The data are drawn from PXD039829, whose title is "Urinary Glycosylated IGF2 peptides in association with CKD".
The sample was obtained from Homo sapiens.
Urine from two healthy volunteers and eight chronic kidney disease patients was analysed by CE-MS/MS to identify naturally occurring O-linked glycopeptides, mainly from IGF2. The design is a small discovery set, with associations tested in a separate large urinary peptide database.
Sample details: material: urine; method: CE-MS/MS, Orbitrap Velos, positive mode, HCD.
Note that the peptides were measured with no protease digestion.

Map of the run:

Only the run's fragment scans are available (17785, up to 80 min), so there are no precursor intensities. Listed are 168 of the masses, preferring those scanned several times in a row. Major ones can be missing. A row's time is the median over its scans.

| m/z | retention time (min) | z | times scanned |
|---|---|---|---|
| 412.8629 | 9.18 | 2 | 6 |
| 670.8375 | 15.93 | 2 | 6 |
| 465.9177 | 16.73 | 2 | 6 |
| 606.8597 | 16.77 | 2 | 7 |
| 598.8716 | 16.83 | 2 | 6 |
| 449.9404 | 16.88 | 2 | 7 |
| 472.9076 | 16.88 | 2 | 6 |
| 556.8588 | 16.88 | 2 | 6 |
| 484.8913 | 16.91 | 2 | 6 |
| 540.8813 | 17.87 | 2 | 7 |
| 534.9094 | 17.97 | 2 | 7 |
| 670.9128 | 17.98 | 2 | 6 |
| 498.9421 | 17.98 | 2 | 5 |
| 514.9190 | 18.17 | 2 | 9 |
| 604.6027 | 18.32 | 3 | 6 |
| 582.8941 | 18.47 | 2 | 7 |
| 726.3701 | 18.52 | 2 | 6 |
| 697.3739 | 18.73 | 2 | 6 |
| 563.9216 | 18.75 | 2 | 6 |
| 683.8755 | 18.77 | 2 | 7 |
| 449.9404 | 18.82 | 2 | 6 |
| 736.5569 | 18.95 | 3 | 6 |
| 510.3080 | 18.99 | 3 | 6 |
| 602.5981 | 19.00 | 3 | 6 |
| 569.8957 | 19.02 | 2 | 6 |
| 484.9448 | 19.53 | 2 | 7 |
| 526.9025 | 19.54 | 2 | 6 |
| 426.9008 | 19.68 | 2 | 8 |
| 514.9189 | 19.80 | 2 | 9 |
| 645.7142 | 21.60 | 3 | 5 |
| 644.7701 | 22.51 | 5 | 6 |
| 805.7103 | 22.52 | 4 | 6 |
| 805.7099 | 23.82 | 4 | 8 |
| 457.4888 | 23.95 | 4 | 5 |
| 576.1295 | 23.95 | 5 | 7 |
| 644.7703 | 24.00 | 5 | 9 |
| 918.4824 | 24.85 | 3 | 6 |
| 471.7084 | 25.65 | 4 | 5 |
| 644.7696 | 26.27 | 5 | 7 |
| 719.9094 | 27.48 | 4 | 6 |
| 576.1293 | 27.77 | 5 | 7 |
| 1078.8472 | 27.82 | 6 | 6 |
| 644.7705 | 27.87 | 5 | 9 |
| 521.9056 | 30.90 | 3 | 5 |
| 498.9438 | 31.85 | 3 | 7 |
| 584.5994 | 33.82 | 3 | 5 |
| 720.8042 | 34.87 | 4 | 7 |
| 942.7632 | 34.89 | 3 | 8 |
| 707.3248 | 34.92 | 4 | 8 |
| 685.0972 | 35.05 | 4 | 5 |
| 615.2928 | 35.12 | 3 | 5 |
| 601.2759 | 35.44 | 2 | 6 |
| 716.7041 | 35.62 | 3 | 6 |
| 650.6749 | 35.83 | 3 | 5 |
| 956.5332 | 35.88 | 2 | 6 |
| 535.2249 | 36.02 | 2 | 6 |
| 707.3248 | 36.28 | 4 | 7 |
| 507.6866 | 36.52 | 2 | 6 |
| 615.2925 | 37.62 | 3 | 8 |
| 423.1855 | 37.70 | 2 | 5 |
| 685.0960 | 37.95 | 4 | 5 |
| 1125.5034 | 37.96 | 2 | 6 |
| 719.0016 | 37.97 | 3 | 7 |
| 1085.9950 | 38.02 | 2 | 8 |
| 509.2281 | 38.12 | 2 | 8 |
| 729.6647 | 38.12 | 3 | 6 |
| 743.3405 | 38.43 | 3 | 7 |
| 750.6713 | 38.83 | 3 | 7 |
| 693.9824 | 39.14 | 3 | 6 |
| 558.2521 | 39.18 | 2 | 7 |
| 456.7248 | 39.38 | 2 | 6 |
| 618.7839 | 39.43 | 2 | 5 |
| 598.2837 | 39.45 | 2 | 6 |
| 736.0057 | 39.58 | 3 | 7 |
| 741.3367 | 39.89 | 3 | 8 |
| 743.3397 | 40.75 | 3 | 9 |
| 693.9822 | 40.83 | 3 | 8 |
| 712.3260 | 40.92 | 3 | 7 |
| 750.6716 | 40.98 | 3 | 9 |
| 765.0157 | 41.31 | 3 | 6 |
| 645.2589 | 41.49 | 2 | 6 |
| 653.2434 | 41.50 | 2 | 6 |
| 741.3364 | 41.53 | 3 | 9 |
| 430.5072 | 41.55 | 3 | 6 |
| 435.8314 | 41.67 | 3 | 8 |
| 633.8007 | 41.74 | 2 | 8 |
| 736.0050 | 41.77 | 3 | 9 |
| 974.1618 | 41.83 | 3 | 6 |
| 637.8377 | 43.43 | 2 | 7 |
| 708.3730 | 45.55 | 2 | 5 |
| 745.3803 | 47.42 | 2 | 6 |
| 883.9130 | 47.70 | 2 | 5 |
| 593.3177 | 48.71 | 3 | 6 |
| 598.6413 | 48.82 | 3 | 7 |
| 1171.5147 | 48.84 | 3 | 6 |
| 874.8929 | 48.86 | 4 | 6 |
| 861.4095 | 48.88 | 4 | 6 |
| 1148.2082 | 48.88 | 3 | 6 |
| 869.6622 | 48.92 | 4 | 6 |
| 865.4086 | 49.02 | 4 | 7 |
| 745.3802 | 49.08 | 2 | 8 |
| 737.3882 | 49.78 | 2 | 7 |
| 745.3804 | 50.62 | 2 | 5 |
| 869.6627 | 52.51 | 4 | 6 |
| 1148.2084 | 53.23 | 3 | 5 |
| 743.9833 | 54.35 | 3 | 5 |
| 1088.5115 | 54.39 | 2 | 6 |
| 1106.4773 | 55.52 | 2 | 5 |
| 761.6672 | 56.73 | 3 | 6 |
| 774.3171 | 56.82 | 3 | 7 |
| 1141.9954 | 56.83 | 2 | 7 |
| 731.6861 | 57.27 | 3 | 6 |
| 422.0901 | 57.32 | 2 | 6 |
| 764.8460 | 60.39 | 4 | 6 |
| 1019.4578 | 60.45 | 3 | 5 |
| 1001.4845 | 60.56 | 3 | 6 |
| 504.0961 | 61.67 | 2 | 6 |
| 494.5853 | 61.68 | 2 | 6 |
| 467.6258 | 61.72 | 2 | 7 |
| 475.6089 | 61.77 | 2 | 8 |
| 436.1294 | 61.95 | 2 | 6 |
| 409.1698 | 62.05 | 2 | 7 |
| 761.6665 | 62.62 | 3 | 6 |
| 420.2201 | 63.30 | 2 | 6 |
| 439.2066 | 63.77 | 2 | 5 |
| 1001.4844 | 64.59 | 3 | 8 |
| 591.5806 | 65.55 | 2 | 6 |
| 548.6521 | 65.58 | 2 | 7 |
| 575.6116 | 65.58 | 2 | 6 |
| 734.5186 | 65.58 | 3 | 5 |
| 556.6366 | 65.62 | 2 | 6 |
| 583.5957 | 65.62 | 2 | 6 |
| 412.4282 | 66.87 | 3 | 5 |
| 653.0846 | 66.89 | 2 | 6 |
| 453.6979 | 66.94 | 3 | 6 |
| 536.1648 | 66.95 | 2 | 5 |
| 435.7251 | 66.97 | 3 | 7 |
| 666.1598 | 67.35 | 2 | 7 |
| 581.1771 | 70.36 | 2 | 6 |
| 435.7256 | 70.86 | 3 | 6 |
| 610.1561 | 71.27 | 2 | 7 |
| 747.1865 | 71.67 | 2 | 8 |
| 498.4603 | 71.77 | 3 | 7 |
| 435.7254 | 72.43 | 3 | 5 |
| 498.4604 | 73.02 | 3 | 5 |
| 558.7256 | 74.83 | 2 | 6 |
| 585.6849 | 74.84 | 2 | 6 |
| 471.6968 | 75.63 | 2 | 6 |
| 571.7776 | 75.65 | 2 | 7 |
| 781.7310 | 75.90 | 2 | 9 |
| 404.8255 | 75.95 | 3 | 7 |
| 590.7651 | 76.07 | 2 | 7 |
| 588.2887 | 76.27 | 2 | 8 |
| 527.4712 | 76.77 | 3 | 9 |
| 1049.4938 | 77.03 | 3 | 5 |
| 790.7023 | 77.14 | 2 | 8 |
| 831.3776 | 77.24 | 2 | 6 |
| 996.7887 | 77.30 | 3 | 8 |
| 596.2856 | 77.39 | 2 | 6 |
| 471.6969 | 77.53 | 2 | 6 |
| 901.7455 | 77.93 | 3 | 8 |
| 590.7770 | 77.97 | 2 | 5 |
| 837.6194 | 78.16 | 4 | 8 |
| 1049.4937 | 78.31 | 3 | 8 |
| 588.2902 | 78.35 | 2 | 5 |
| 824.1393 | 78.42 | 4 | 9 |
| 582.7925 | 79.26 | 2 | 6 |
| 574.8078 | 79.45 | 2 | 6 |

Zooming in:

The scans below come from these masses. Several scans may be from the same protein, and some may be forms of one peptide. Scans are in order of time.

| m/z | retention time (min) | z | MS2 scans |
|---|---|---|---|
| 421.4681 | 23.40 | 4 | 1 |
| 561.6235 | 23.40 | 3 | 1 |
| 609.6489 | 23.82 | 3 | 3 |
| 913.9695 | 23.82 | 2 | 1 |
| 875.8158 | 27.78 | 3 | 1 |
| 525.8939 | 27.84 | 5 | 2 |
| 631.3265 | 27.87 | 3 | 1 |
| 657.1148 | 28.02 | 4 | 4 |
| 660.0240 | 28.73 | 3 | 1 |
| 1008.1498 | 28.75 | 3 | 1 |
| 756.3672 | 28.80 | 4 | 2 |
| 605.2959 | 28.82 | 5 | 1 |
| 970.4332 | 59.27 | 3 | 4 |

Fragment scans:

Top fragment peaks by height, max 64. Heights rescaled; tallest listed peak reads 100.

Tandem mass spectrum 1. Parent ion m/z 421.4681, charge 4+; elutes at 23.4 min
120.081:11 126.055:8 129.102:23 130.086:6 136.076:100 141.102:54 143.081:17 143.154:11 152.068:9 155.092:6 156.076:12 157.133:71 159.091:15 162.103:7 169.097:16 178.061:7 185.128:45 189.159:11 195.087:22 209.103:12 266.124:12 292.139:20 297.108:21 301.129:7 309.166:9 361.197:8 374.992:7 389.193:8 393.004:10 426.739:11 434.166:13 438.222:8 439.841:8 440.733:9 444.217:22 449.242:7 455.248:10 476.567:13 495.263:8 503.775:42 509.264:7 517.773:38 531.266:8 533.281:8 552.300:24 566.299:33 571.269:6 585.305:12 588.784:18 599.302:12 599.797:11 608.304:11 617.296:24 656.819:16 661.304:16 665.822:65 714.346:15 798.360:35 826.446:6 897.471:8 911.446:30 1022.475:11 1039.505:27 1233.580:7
Proposed peptide: LAAPPGHQLHRAHYD
Probability correct: 0.99
Could also be: none
Protein: Alpha-2-HS-glycoprotein (AHSG, P02765)
What each peak is:
m/z 297.108: y2
m/z 434.166: y3
m/z 661.304: y5
m/z 798.360: y6
m/z 911.446: y7
m/z 1039.505: y8
m/z 588.784: y9^2
m/z 1233.580: y10
m/z 617.296: y10^2
m/z 665.822: y11^2
m/z 444.217: y11^3
m/z 714.346: y12^2
m/z 476.567: y12^3
m/z 185.128: b2
m/z 1022.475: y8-NH3
m/z 656.819: y11-H2O^2
m/z 157.133: a2
m/z 141.102: int. AP-CO
m/z 143.081: int. AA
m/z 169.097: int. AP
m/z 195.087: int. GH
m/z 209.103: int. AH
m/z 266.124: int. HQ
m/z 292.139: int. PGH
m/z 301.129: int. HY
m/z 389.193: int. PPGH
m/z 533.281: int. PGHQL
m/z 136.076: immonium Y

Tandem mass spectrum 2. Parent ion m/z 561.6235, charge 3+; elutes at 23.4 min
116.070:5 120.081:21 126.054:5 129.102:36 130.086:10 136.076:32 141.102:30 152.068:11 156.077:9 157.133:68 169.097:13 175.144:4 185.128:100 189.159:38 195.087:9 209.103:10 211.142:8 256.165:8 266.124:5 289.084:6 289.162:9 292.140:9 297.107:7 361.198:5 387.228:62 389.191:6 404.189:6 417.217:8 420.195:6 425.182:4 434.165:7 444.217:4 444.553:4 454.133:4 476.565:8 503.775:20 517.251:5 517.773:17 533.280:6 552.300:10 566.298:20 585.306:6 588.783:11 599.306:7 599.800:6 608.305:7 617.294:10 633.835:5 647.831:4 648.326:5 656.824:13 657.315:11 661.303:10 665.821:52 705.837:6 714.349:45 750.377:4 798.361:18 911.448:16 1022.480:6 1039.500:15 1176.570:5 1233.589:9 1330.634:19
The same neutral mass as scan 1, at another charge and at about the same time. The peaks in common include scan 1's y7, y8, y9^2, y10, y10^2, y11^2, y12^2 and y12^3.
Proposed peptide: LAAPPGHQLHRAHYD
Probability correct: 0.99
Could also be: none
Protein: Alpha-2-HS-glycoprotein (AHSG, P02765)
What each peak is:
m/z 297.107: y2
m/z 434.165: y3
m/z 661.303: y5
m/z 798.361: y6
m/z 911.448: y7
m/z 1039.500: y8
m/z 1176.570: y9
m/z 588.783: y9^2
m/z 1233.589: y10
m/z 617.294: y10^2
m/z 1330.634: y11
m/z 665.821: y11^2
m/z 714.349: y12^2
m/z 476.565: y12^3
m/z 185.128: b2
m/z 256.165: b3
m/z 1022.480: y8-NH3
m/z 656.824: y11-H2O^2
m/z 657.315: y11-NH3^2
m/z 705.837: y12-NH3^2
m/z 157.133: a2
m/z 141.102: int. AP-CO
m/z 169.097: int. AP
m/z 195.087: int. GH
m/z 209.103: int. AH
m/z 266.124: int. HQ
m/z 292.140: int. PGH
m/z 389.191: int. PPGH
m/z 420.195: int. PGHQ
m/z 517.251: int. PPGHQ
m/z 533.280: int. PGHQL
m/z 136.076: immonium Y

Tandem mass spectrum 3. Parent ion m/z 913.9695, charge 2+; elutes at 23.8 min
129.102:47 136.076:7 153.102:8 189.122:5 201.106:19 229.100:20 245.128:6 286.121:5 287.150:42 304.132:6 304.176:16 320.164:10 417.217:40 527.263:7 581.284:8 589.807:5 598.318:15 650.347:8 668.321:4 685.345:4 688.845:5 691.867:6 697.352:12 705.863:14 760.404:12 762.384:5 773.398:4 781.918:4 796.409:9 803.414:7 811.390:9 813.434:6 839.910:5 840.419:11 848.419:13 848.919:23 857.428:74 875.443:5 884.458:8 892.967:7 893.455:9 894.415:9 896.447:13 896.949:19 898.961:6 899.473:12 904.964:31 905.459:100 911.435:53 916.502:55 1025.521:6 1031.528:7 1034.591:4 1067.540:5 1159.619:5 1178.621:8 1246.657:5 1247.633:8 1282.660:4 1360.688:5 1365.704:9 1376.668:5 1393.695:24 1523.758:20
Proposed peptide: FRYNSKDRKSQPMGL
Probability correct: 0.99
Could also be: none
Protein: Zinc-alpha-2-glycoprotein (AZGP1, P25311)
What each peak is:
m/z 189.122: y2
m/z 320.164: y3
m/z 417.217: y4
m/z 760.404: y7
m/z 916.502: y8
m/z 1031.528: y9
m/z 1159.619: y10
m/z 1246.657: y11
m/z 1360.688: y12
m/z 1523.758: y13
m/z 762.384: y13^2
m/z 304.176: b2
m/z 581.284: b4
m/z 668.321: b5
m/z 796.409: b6
m/z 911.435: b7
m/z 1067.540: b8
m/z 598.318: b9^2
m/z 1282.660: b10
m/z 705.863: b11^2
m/z 848.419: b14^2
m/z 899.473: y8-NH3
m/z 287.150: b2-NH3
m/z 894.415: b7-NH3
m/z 589.807: b9-NH3^2
m/z 1393.695: b11-NH3
m/z 697.352: b11-NH3^2
m/z 811.390: b13-NH3^2
m/z 839.910: b14-NH3^2
m/z 904.964: precursor-H2O^2
m/z 905.459: precursor-NH3^2
m/z 201.106: int. PM-CO
m/z 229.100: int. PM
m/z 286.121: int. PMG
m/z 136.076: immonium Y
m/z 840.419: b14-NH3^2 13C
m/z 848.919: b14^2 13C

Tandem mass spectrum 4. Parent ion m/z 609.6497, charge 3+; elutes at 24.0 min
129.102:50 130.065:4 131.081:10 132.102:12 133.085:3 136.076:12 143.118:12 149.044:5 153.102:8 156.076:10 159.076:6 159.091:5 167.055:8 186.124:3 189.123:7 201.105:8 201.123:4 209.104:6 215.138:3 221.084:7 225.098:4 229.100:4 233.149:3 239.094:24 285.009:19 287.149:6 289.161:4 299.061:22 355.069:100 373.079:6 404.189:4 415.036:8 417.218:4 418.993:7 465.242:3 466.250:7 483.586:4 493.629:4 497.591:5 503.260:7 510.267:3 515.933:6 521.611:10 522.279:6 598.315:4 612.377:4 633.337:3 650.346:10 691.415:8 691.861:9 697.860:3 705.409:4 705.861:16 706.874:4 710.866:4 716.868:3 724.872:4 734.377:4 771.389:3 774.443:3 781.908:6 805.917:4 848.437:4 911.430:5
The same neutral mass as scan 3, at another charge and at about the same time. The peaks in common include scan 3's b7, b9^2, b11^2, b14^2, y2 and y4.
Proposed peptide: FRYNSKDRKSQPMGL
Probability correct: 0.90
Could also be: none
Protein: Zinc-alpha-2-glycoprotein (AZGP1, P25311)
What each peak is:
m/z 132.102: y1
m/z 189.123: y2
m/z 417.218: y4
m/z 911.430: b7
m/z 598.315: b9^2
m/z 705.861: b11^2
m/z 848.437: b14^2
m/z 287.149: b2-NH3
m/z 136.076: immonium Y

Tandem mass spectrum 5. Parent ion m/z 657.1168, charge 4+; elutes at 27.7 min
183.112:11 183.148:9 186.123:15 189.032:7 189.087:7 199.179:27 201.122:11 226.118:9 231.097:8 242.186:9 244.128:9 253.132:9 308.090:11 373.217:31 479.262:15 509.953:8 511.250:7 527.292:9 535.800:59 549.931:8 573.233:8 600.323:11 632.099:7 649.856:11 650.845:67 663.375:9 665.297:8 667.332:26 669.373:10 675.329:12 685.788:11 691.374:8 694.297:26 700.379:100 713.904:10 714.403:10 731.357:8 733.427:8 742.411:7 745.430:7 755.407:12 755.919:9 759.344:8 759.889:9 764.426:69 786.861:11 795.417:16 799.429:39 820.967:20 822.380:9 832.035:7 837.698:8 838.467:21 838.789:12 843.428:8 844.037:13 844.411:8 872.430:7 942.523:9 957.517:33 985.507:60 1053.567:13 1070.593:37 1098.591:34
Proposed peptide: IIERETGWLKVTEPLDRERIAT
Probability correct: 0.90
Could also be: none
Protein: Cadherin-1 (CDH1, P12830)
What each peak is:
m/z 745.430: y6
m/z 373.217: y6^2
m/z 1070.593: y9
m/z 535.800: y9^2
m/z 600.323: y10^2
m/z 650.845: y11^2
m/z 700.379: y12^2
m/z 764.426: y13^2
m/z 509.953: y13^3
m/z 820.967: y14^2
m/z 942.523: y16^2
m/z 742.411: b6
m/z 799.429: b7
m/z 985.507: b8
m/z 1098.591: b9
m/z 663.375: b11^2
m/z 713.904: b12^2
m/z 843.428: y7-NH3
m/z 1053.567: y9-NH3
m/z 527.292: y9-NH3^2
m/z 691.374: y12-H2O^2
m/z 755.919: y13-NH3^2
m/z 199.179: a2
m/z 957.517: a8
m/z 183.112: int. VT-H2O
m/z 201.122: int. VT
m/z 231.097: int. ET
m/z 242.186: int. LK
m/z 714.403: b12^2 13C

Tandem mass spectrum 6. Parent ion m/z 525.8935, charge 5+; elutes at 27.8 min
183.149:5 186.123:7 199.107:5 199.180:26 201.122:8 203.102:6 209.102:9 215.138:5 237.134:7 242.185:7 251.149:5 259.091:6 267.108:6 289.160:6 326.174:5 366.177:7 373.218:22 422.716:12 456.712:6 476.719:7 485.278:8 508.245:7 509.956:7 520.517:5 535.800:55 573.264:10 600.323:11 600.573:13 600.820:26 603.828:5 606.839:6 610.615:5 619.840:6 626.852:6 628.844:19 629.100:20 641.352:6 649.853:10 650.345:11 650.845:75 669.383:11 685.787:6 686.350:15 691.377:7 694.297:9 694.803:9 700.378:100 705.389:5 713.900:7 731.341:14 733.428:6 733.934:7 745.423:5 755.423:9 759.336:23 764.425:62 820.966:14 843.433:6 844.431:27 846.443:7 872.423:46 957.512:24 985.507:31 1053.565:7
Same neutral mass as scan 5, in a different charge state and at about the same time. Recurring here: that scan's y6^2, y9^2, y10^2, y11^2, y12^2, y13^2, y13^3 and y14^2.
Proposed peptide: IIERETGWLKVTEPLDRERIAT
Probability correct: 0.90
Could also be: none
Protein: Cadherin-1 (CDH1, P12830)
What each peak is:
m/z 745.423: y6
m/z 373.218: y6^2
m/z 535.800: y9^2
m/z 600.323: y10^2
m/z 650.845: y11^2
m/z 700.378: y12^2
m/z 764.425: y13^2
m/z 509.956: y13^3
m/z 820.966: y14^2
m/z 641.352: b5
m/z 985.507: b8
m/z 713.900: b12^2
m/z 843.433: y7-NH3
m/z 1053.565: y9-NH3
m/z 691.377: y12-H2O^2
m/z 755.423: y13-H2O^2
m/z 199.180: a2
m/z 957.512: a8
m/z 201.122: int. VT
m/z 242.185: int. LK

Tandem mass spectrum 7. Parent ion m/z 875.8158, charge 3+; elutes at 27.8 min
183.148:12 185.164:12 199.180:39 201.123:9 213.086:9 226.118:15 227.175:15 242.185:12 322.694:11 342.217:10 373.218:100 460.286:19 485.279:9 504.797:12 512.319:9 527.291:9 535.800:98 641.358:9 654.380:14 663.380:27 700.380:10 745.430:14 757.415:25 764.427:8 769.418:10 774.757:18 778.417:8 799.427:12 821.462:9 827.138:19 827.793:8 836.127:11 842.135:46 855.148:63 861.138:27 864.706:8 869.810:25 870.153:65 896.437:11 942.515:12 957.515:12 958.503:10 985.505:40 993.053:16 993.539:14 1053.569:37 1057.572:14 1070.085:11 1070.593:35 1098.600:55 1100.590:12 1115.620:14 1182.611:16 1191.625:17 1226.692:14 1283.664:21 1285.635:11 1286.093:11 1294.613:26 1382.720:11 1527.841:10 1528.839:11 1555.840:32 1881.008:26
Same neutral mass as scan 6, in a different charge state and at about the same time. Shared peaks include scan 6's b5, b8, y6, y6^2, y9^2, y12^2 and y13^2.
Proposed peptide: IIERETGWLKVTEPLDRERIAT
Probability correct: 0.99
Could also be: none
Protein: Cadherin-1 (CDH1, P12830)
What each peak is:
m/z 460.286: y4
m/z 745.430: y6
m/z 373.218: y6^2
m/z 1070.593: y9
m/z 535.800: y9^2
m/z 700.380: y12^2
m/z 1527.841: y13
m/z 764.427: y13^2
m/z 942.515: y16^2
m/z 993.053: y17^2
m/z 1057.572: y18^2
m/z 757.415: y19^3
m/z 227.175: b2
m/z 512.319: b4
m/z 641.358: b5
m/z 799.427: b7
m/z 985.505: b8
m/z 1098.600: b9
m/z 1226.692: b10
m/z 663.380: b11^2
m/z 1555.840: b13
m/z 778.417: b13^2
m/z 1881.008: b16
m/z 1053.569: y9-NH3
m/z 527.291: y9-NH3^2
m/z 1182.611: y10-NH3
m/z 1283.664: y11-NH3
m/z 1382.720: y12-NH3
m/z 1191.625: y20-NH3^2
m/z 654.380: b11-H2O^2
m/z 769.418: b13-H2O^2
m/z 199.180: a2
m/z 957.515: a8
m/z 869.810: precursor-H2O^3
m/z 870.153: precursor-NH3^3
m/z 201.123: int. VT
m/z 242.185: int. LK
m/z 1528.839: y13 13C

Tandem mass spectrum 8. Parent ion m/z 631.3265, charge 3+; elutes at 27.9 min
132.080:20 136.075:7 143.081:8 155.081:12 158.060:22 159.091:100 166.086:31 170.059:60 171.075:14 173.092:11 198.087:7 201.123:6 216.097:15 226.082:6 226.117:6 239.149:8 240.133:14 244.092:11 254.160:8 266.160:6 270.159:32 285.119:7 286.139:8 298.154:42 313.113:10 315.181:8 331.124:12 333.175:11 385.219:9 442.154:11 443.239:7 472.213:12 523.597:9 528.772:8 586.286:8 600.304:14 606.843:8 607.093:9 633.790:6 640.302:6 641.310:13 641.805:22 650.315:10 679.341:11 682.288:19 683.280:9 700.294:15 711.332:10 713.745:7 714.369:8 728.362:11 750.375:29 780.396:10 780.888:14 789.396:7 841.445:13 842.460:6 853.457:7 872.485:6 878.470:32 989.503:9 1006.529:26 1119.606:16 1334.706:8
Proposed peptide: WKQDSQLQKAREDIF
Probability correct: 0.99
Could also be: none
Protein: Zinc-alpha-2-glycoprotein (AZGP1, P25311)
What each peak is:
m/z 166.086: y1
m/z 679.341: y5
m/z 750.375: y6
m/z 878.470: y7
m/z 1006.529: y8
m/z 1119.606: y9
m/z 1334.706: y11
m/z 789.396: y13^2
m/z 315.181: b2
m/z 443.239: b3
m/z 989.503: y8-NH3
m/z 780.396: y13-H2O^2
m/z 780.888: y13-NH3^2
m/z 298.154: b2-NH3
m/z 313.113: int. QDS-H2O
m/z 331.124: int. QDS
m/z 472.213: int. ARED
m/z 159.091: immonium W

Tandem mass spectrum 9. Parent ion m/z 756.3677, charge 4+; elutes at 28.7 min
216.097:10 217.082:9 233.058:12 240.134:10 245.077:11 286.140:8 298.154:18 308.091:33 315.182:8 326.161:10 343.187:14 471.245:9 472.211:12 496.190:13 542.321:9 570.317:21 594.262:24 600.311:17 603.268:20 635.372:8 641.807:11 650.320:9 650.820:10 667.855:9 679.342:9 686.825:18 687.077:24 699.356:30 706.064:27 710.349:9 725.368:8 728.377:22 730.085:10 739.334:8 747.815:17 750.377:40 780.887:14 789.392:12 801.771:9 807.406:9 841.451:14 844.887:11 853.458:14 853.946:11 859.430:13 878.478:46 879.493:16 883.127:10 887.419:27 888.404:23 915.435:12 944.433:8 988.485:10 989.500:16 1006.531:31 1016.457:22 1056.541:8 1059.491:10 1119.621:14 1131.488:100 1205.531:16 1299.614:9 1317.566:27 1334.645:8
Relative to scan 8, this peptide measures about 1130.48 Da heavier. The peaks in common include that scan's y5, y6, y7, y8, y9 and y13^2.
Proposed peptide: WRQVEGMEDWKQDSQLQKAREDIF
Probability correct: 0.99
Could also be: none
Protein: Zinc-alpha-2-glycoprotein (AZGP1, P25311)
What each peak is:
m/z 679.342: y5
m/z 750.377: y6
m/z 878.478: y7
m/z 1006.531: y8
m/z 1119.621: y9
m/z 667.855: y11^2
m/z 725.368: y12^2
m/z 789.392: y13^2
m/z 853.458: y14^2
m/z 343.187: b2
m/z 471.245: b3
m/z 570.317: b4
m/z 699.356: b5
m/z 887.419: b7
m/z 1016.457: b8
m/z 1131.488: b9
m/z 1317.566: b10
m/z 844.887: b13^2
m/z 888.404: b14^2
m/z 915.435: b22^3
m/z 989.500: y8-NH3
m/z 780.887: y13-NH3^2
m/z 326.161: b2-NH3
m/z 542.321: a4
m/z 859.430: a7
m/z 216.097: int. SQ
m/z 217.082: int. ED-CO
m/z 245.077: int. ED
m/z 286.140: int. VEG
m/z 315.182: int. WK
m/z 472.211: int. ARED

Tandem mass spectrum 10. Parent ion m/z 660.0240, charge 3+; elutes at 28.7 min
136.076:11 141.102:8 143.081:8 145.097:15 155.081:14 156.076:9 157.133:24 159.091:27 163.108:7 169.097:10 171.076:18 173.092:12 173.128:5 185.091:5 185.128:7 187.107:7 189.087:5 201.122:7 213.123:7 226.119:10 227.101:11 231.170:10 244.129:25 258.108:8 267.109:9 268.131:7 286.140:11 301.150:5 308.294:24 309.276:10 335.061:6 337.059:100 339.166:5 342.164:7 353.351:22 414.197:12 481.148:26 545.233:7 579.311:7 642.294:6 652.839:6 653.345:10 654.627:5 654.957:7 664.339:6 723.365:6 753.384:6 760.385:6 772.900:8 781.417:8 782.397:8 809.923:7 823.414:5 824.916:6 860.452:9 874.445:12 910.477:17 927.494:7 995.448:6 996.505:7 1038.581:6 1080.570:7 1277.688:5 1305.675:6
Proposed peptide: AIQTRGGPEKHEVTGWVL
Probability correct: 0.90
Could also be: none
Protein: Insulin-like growth factor-binding protein 7 (IGFBP7, Q16270)
What each peak is:
m/z 231.170: y2
m/z 185.128: b2
m/z 910.477: b9
m/z 652.839: b12^2
m/z 874.445: b16^2
m/z 824.916: y15-NH3^2
m/z 579.311: b11-H2O^2
m/z 772.900: b15-NH3^2
m/z 157.133: a2
m/z 159.091: immonium W

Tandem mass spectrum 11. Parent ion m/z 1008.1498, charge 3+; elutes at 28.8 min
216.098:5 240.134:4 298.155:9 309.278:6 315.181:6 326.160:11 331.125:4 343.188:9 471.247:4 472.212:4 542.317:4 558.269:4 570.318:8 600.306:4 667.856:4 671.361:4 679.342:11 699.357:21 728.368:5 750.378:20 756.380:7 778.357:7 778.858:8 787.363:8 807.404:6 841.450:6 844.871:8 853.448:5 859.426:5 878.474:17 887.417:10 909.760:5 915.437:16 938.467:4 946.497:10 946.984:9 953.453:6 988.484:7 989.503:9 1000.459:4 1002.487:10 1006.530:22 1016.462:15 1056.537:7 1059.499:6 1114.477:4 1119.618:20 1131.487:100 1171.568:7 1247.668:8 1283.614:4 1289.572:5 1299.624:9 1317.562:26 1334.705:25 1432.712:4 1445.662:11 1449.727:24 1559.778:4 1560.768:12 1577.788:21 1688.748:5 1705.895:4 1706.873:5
The same neutral mass as scan 9, in a different charge state and at about the same time. Recurring here: scan 9's b13^2, y5, y6, y7, y8, y9, y11^2 and y14^2.
Proposed peptide: WRQVEGMEDWKQDSQLQKAREDIF
Probability correct: 0.95
Could also be: none
Protein: Zinc-alpha-2-glycoprotein (AZGP1, P25311)
What each peak is:
m/z 679.342: y5
m/z 750.378: y6
m/z 878.474: y7
m/z 1006.530: y8
m/z 1119.618: y9
m/z 1247.668: y10
m/z 1334.705: y11
m/z 667.856: y11^2
m/z 1449.727: y12
m/z 1577.788: y13
m/z 1705.895: y14
m/z 853.448: y14^2
m/z 946.497: y15^2
m/z 343.188: b2
m/z 471.247: b3
m/z 570.318: b4
m/z 699.357: b5
m/z 756.380: b6
m/z 887.417: b7
m/z 1016.462: b8
m/z 1131.487: b9
m/z 1317.562: b10
m/z 1445.662: b11
m/z 787.363: b12^2
m/z 1688.748: b13
m/z 844.871: b13^2
m/z 989.503: y8-NH3
m/z 1432.712: y12-NH3
m/z 1559.778: y13-H2O
m/z 1560.768: y13-NH3
m/z 326.160: b2-NH3
m/z 778.357: b12-H2O^2
m/z 778.858: b12-NH3^2
m/z 1000.459: b16-NH3^2
m/z 542.317: a4
m/z 671.361: a5
m/z 859.426: a7
m/z 1289.572: a10
m/z 1002.487: precursor-NH3^3
m/z 216.098: int. SQ
m/z 315.181: int. WK
m/z 331.125: int. QDS
m/z 472.212: int. ARED
m/z 558.269: int. DWKQ

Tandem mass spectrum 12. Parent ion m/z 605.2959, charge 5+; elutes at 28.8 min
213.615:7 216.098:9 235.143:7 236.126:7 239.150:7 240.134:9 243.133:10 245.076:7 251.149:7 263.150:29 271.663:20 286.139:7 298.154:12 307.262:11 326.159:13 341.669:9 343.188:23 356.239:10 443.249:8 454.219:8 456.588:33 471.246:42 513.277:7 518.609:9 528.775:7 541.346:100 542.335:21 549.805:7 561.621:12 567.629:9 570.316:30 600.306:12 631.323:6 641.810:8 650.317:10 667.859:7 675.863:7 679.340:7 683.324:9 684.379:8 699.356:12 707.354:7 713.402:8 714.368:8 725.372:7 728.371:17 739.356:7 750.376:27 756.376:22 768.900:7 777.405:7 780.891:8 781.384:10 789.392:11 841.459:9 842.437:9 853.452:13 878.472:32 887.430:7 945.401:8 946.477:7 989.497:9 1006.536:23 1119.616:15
Same neutral mass as scan 9, at another charge and at about the same time. Shared peaks include that scan's y6, y7, y8, y9, y11^2, y12^2, y13^2 and y14^2.
Proposed peptide: WRQVEGMEDWKQDSQLQKAREDIF
Probability correct: 0.99
Could also be: none
Protein: Zinc-alpha-2-glycoprotein (AZGP1, P25311)
What each peak is:
m/z 679.340: y5
m/z 750.376: y6
m/z 878.472: y7
m/z 1006.536: y8
m/z 1119.616: y9
m/z 667.859: y11^2
m/z 725.372: y12^2
m/z 789.392: y13^2
m/z 853.452: y14^2
m/z 946.477: y15^2
m/z 631.323: y15^3
m/z 343.188: b2
m/z 471.246: b3
m/z 236.126: b3^2
m/z 570.316: b4
m/z 699.356: b5
m/z 756.376: b6
m/z 887.430: b7
m/z 989.497: y8-NH3
m/z 780.891: y13-NH3^2
m/z 326.159: b2-NH3
m/z 454.219: b3-NH3
m/z 341.669: b5-NH3^2
m/z 739.356: b6-NH3
m/z 443.249: a3
m/z 216.098: int. SQ
m/z 245.076: int. ED
m/z 286.139: int. VEG
m/z 356.239: int. KAR
m/z 513.277: int. RQVE

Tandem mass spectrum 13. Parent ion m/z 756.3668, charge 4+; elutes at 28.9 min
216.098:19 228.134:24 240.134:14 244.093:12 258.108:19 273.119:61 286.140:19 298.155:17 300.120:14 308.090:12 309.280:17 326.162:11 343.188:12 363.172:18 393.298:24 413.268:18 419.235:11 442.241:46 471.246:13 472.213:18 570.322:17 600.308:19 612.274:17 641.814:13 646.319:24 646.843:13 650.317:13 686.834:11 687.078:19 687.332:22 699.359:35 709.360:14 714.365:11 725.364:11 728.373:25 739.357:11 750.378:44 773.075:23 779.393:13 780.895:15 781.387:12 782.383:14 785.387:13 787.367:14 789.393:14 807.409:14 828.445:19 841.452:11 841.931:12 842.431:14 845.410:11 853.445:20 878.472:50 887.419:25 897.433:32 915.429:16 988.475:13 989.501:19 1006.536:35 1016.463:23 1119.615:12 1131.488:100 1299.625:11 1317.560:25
The same precursor as scan 9 and at about the same time. Shared peaks include scan 9's b22^3, y6, y7, y8, y9, y12^2, y13^2 and y14^2.
Proposed peptide: WRQVEGMEDWKQDSQLQKAREDIF
Probability correct: 0.99
Could also be: none
Protein: Zinc-alpha-2-glycoprotein (AZGP1, P25311)
What each peak is:
m/z 750.378: y6
m/z 878.472: y7
m/z 1006.536: y8
m/z 1119.615: y9
m/z 725.364: y12^2
m/z 789.393: y13^2
m/z 853.445: y14^2
m/z 343.188: b2
m/z 471.246: b3
m/z 699.359: b5
m/z 887.419: b7
m/z 1016.463: b8
m/z 1131.488: b9
m/z 1317.560: b10
m/z 787.367: b12^2
m/z 915.429: b22^3
m/z 989.501: y8-NH3
m/z 780.895: y13-NH3^2
m/z 326.162: b2-NH3
m/z 739.357: b6-NH3
m/z 216.098: int. SQ
m/z 228.134: int. QV
m/z 244.093: int. QD
m/z 286.140: int. VEG
m/z 472.213: int. ARED

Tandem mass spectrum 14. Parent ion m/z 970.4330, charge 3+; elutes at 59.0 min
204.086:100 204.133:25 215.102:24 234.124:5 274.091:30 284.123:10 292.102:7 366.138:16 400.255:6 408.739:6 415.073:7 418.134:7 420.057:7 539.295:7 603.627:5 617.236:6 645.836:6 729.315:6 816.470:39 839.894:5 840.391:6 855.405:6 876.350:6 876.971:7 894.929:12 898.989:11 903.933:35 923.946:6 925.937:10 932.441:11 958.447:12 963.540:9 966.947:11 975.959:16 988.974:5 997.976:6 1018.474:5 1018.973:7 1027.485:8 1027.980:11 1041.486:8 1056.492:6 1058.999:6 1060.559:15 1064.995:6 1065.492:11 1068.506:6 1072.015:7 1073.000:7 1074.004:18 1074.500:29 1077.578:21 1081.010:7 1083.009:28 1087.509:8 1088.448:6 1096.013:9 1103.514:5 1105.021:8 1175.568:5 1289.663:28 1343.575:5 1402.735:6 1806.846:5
Proposed peptide: unknown

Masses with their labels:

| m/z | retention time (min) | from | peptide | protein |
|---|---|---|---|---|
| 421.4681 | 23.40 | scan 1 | LAAPPGHQLHRAHYD | AHSG |
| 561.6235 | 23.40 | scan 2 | LAAPPGHQLHRAHYD | AHSG |
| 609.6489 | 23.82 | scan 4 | FRYNSKDRKSQPMGL | AZGP1 |
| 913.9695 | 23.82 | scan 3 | FRYNSKDRKSQPMGL | AZGP1 |
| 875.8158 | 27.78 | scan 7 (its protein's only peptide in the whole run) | IIERETGWLKVTEPLDRERIAT | CDH1 (rests on one peptide) |
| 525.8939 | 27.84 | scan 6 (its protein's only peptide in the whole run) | IIERETGWLKVTEPLDRERIAT | CDH1 (rests on one peptide) |
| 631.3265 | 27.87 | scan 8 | WKQDSQLQKAREDIF | AZGP1 |
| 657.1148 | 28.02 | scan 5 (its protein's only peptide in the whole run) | IIERETGWLKVTEPLDRERIAT | CDH1 (rests on one peptide) |
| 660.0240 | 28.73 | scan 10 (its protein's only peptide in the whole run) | AIQTRGGPEKHEVTGWVL | IGFBP7 (rests on one peptide) |
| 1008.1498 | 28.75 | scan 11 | WRQVEGMEDWKQDSQLQKAREDIF | AZGP1 |
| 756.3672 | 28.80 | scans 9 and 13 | WRQVEGMEDWKQDSQLQKAREDIF | AZGP1 |
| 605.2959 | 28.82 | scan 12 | WRQVEGMEDWKQDSQLQKAREDIF | AZGP1 |
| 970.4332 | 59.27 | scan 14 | unassigned | - |

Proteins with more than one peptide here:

- Scans 3, 4, 8, 9, 11, 12 and 13: 3 peptides of Zinc-alpha-2-glycoprotein (AZGP1, P25311). These scans cover residues 59-97 of its 298 residues.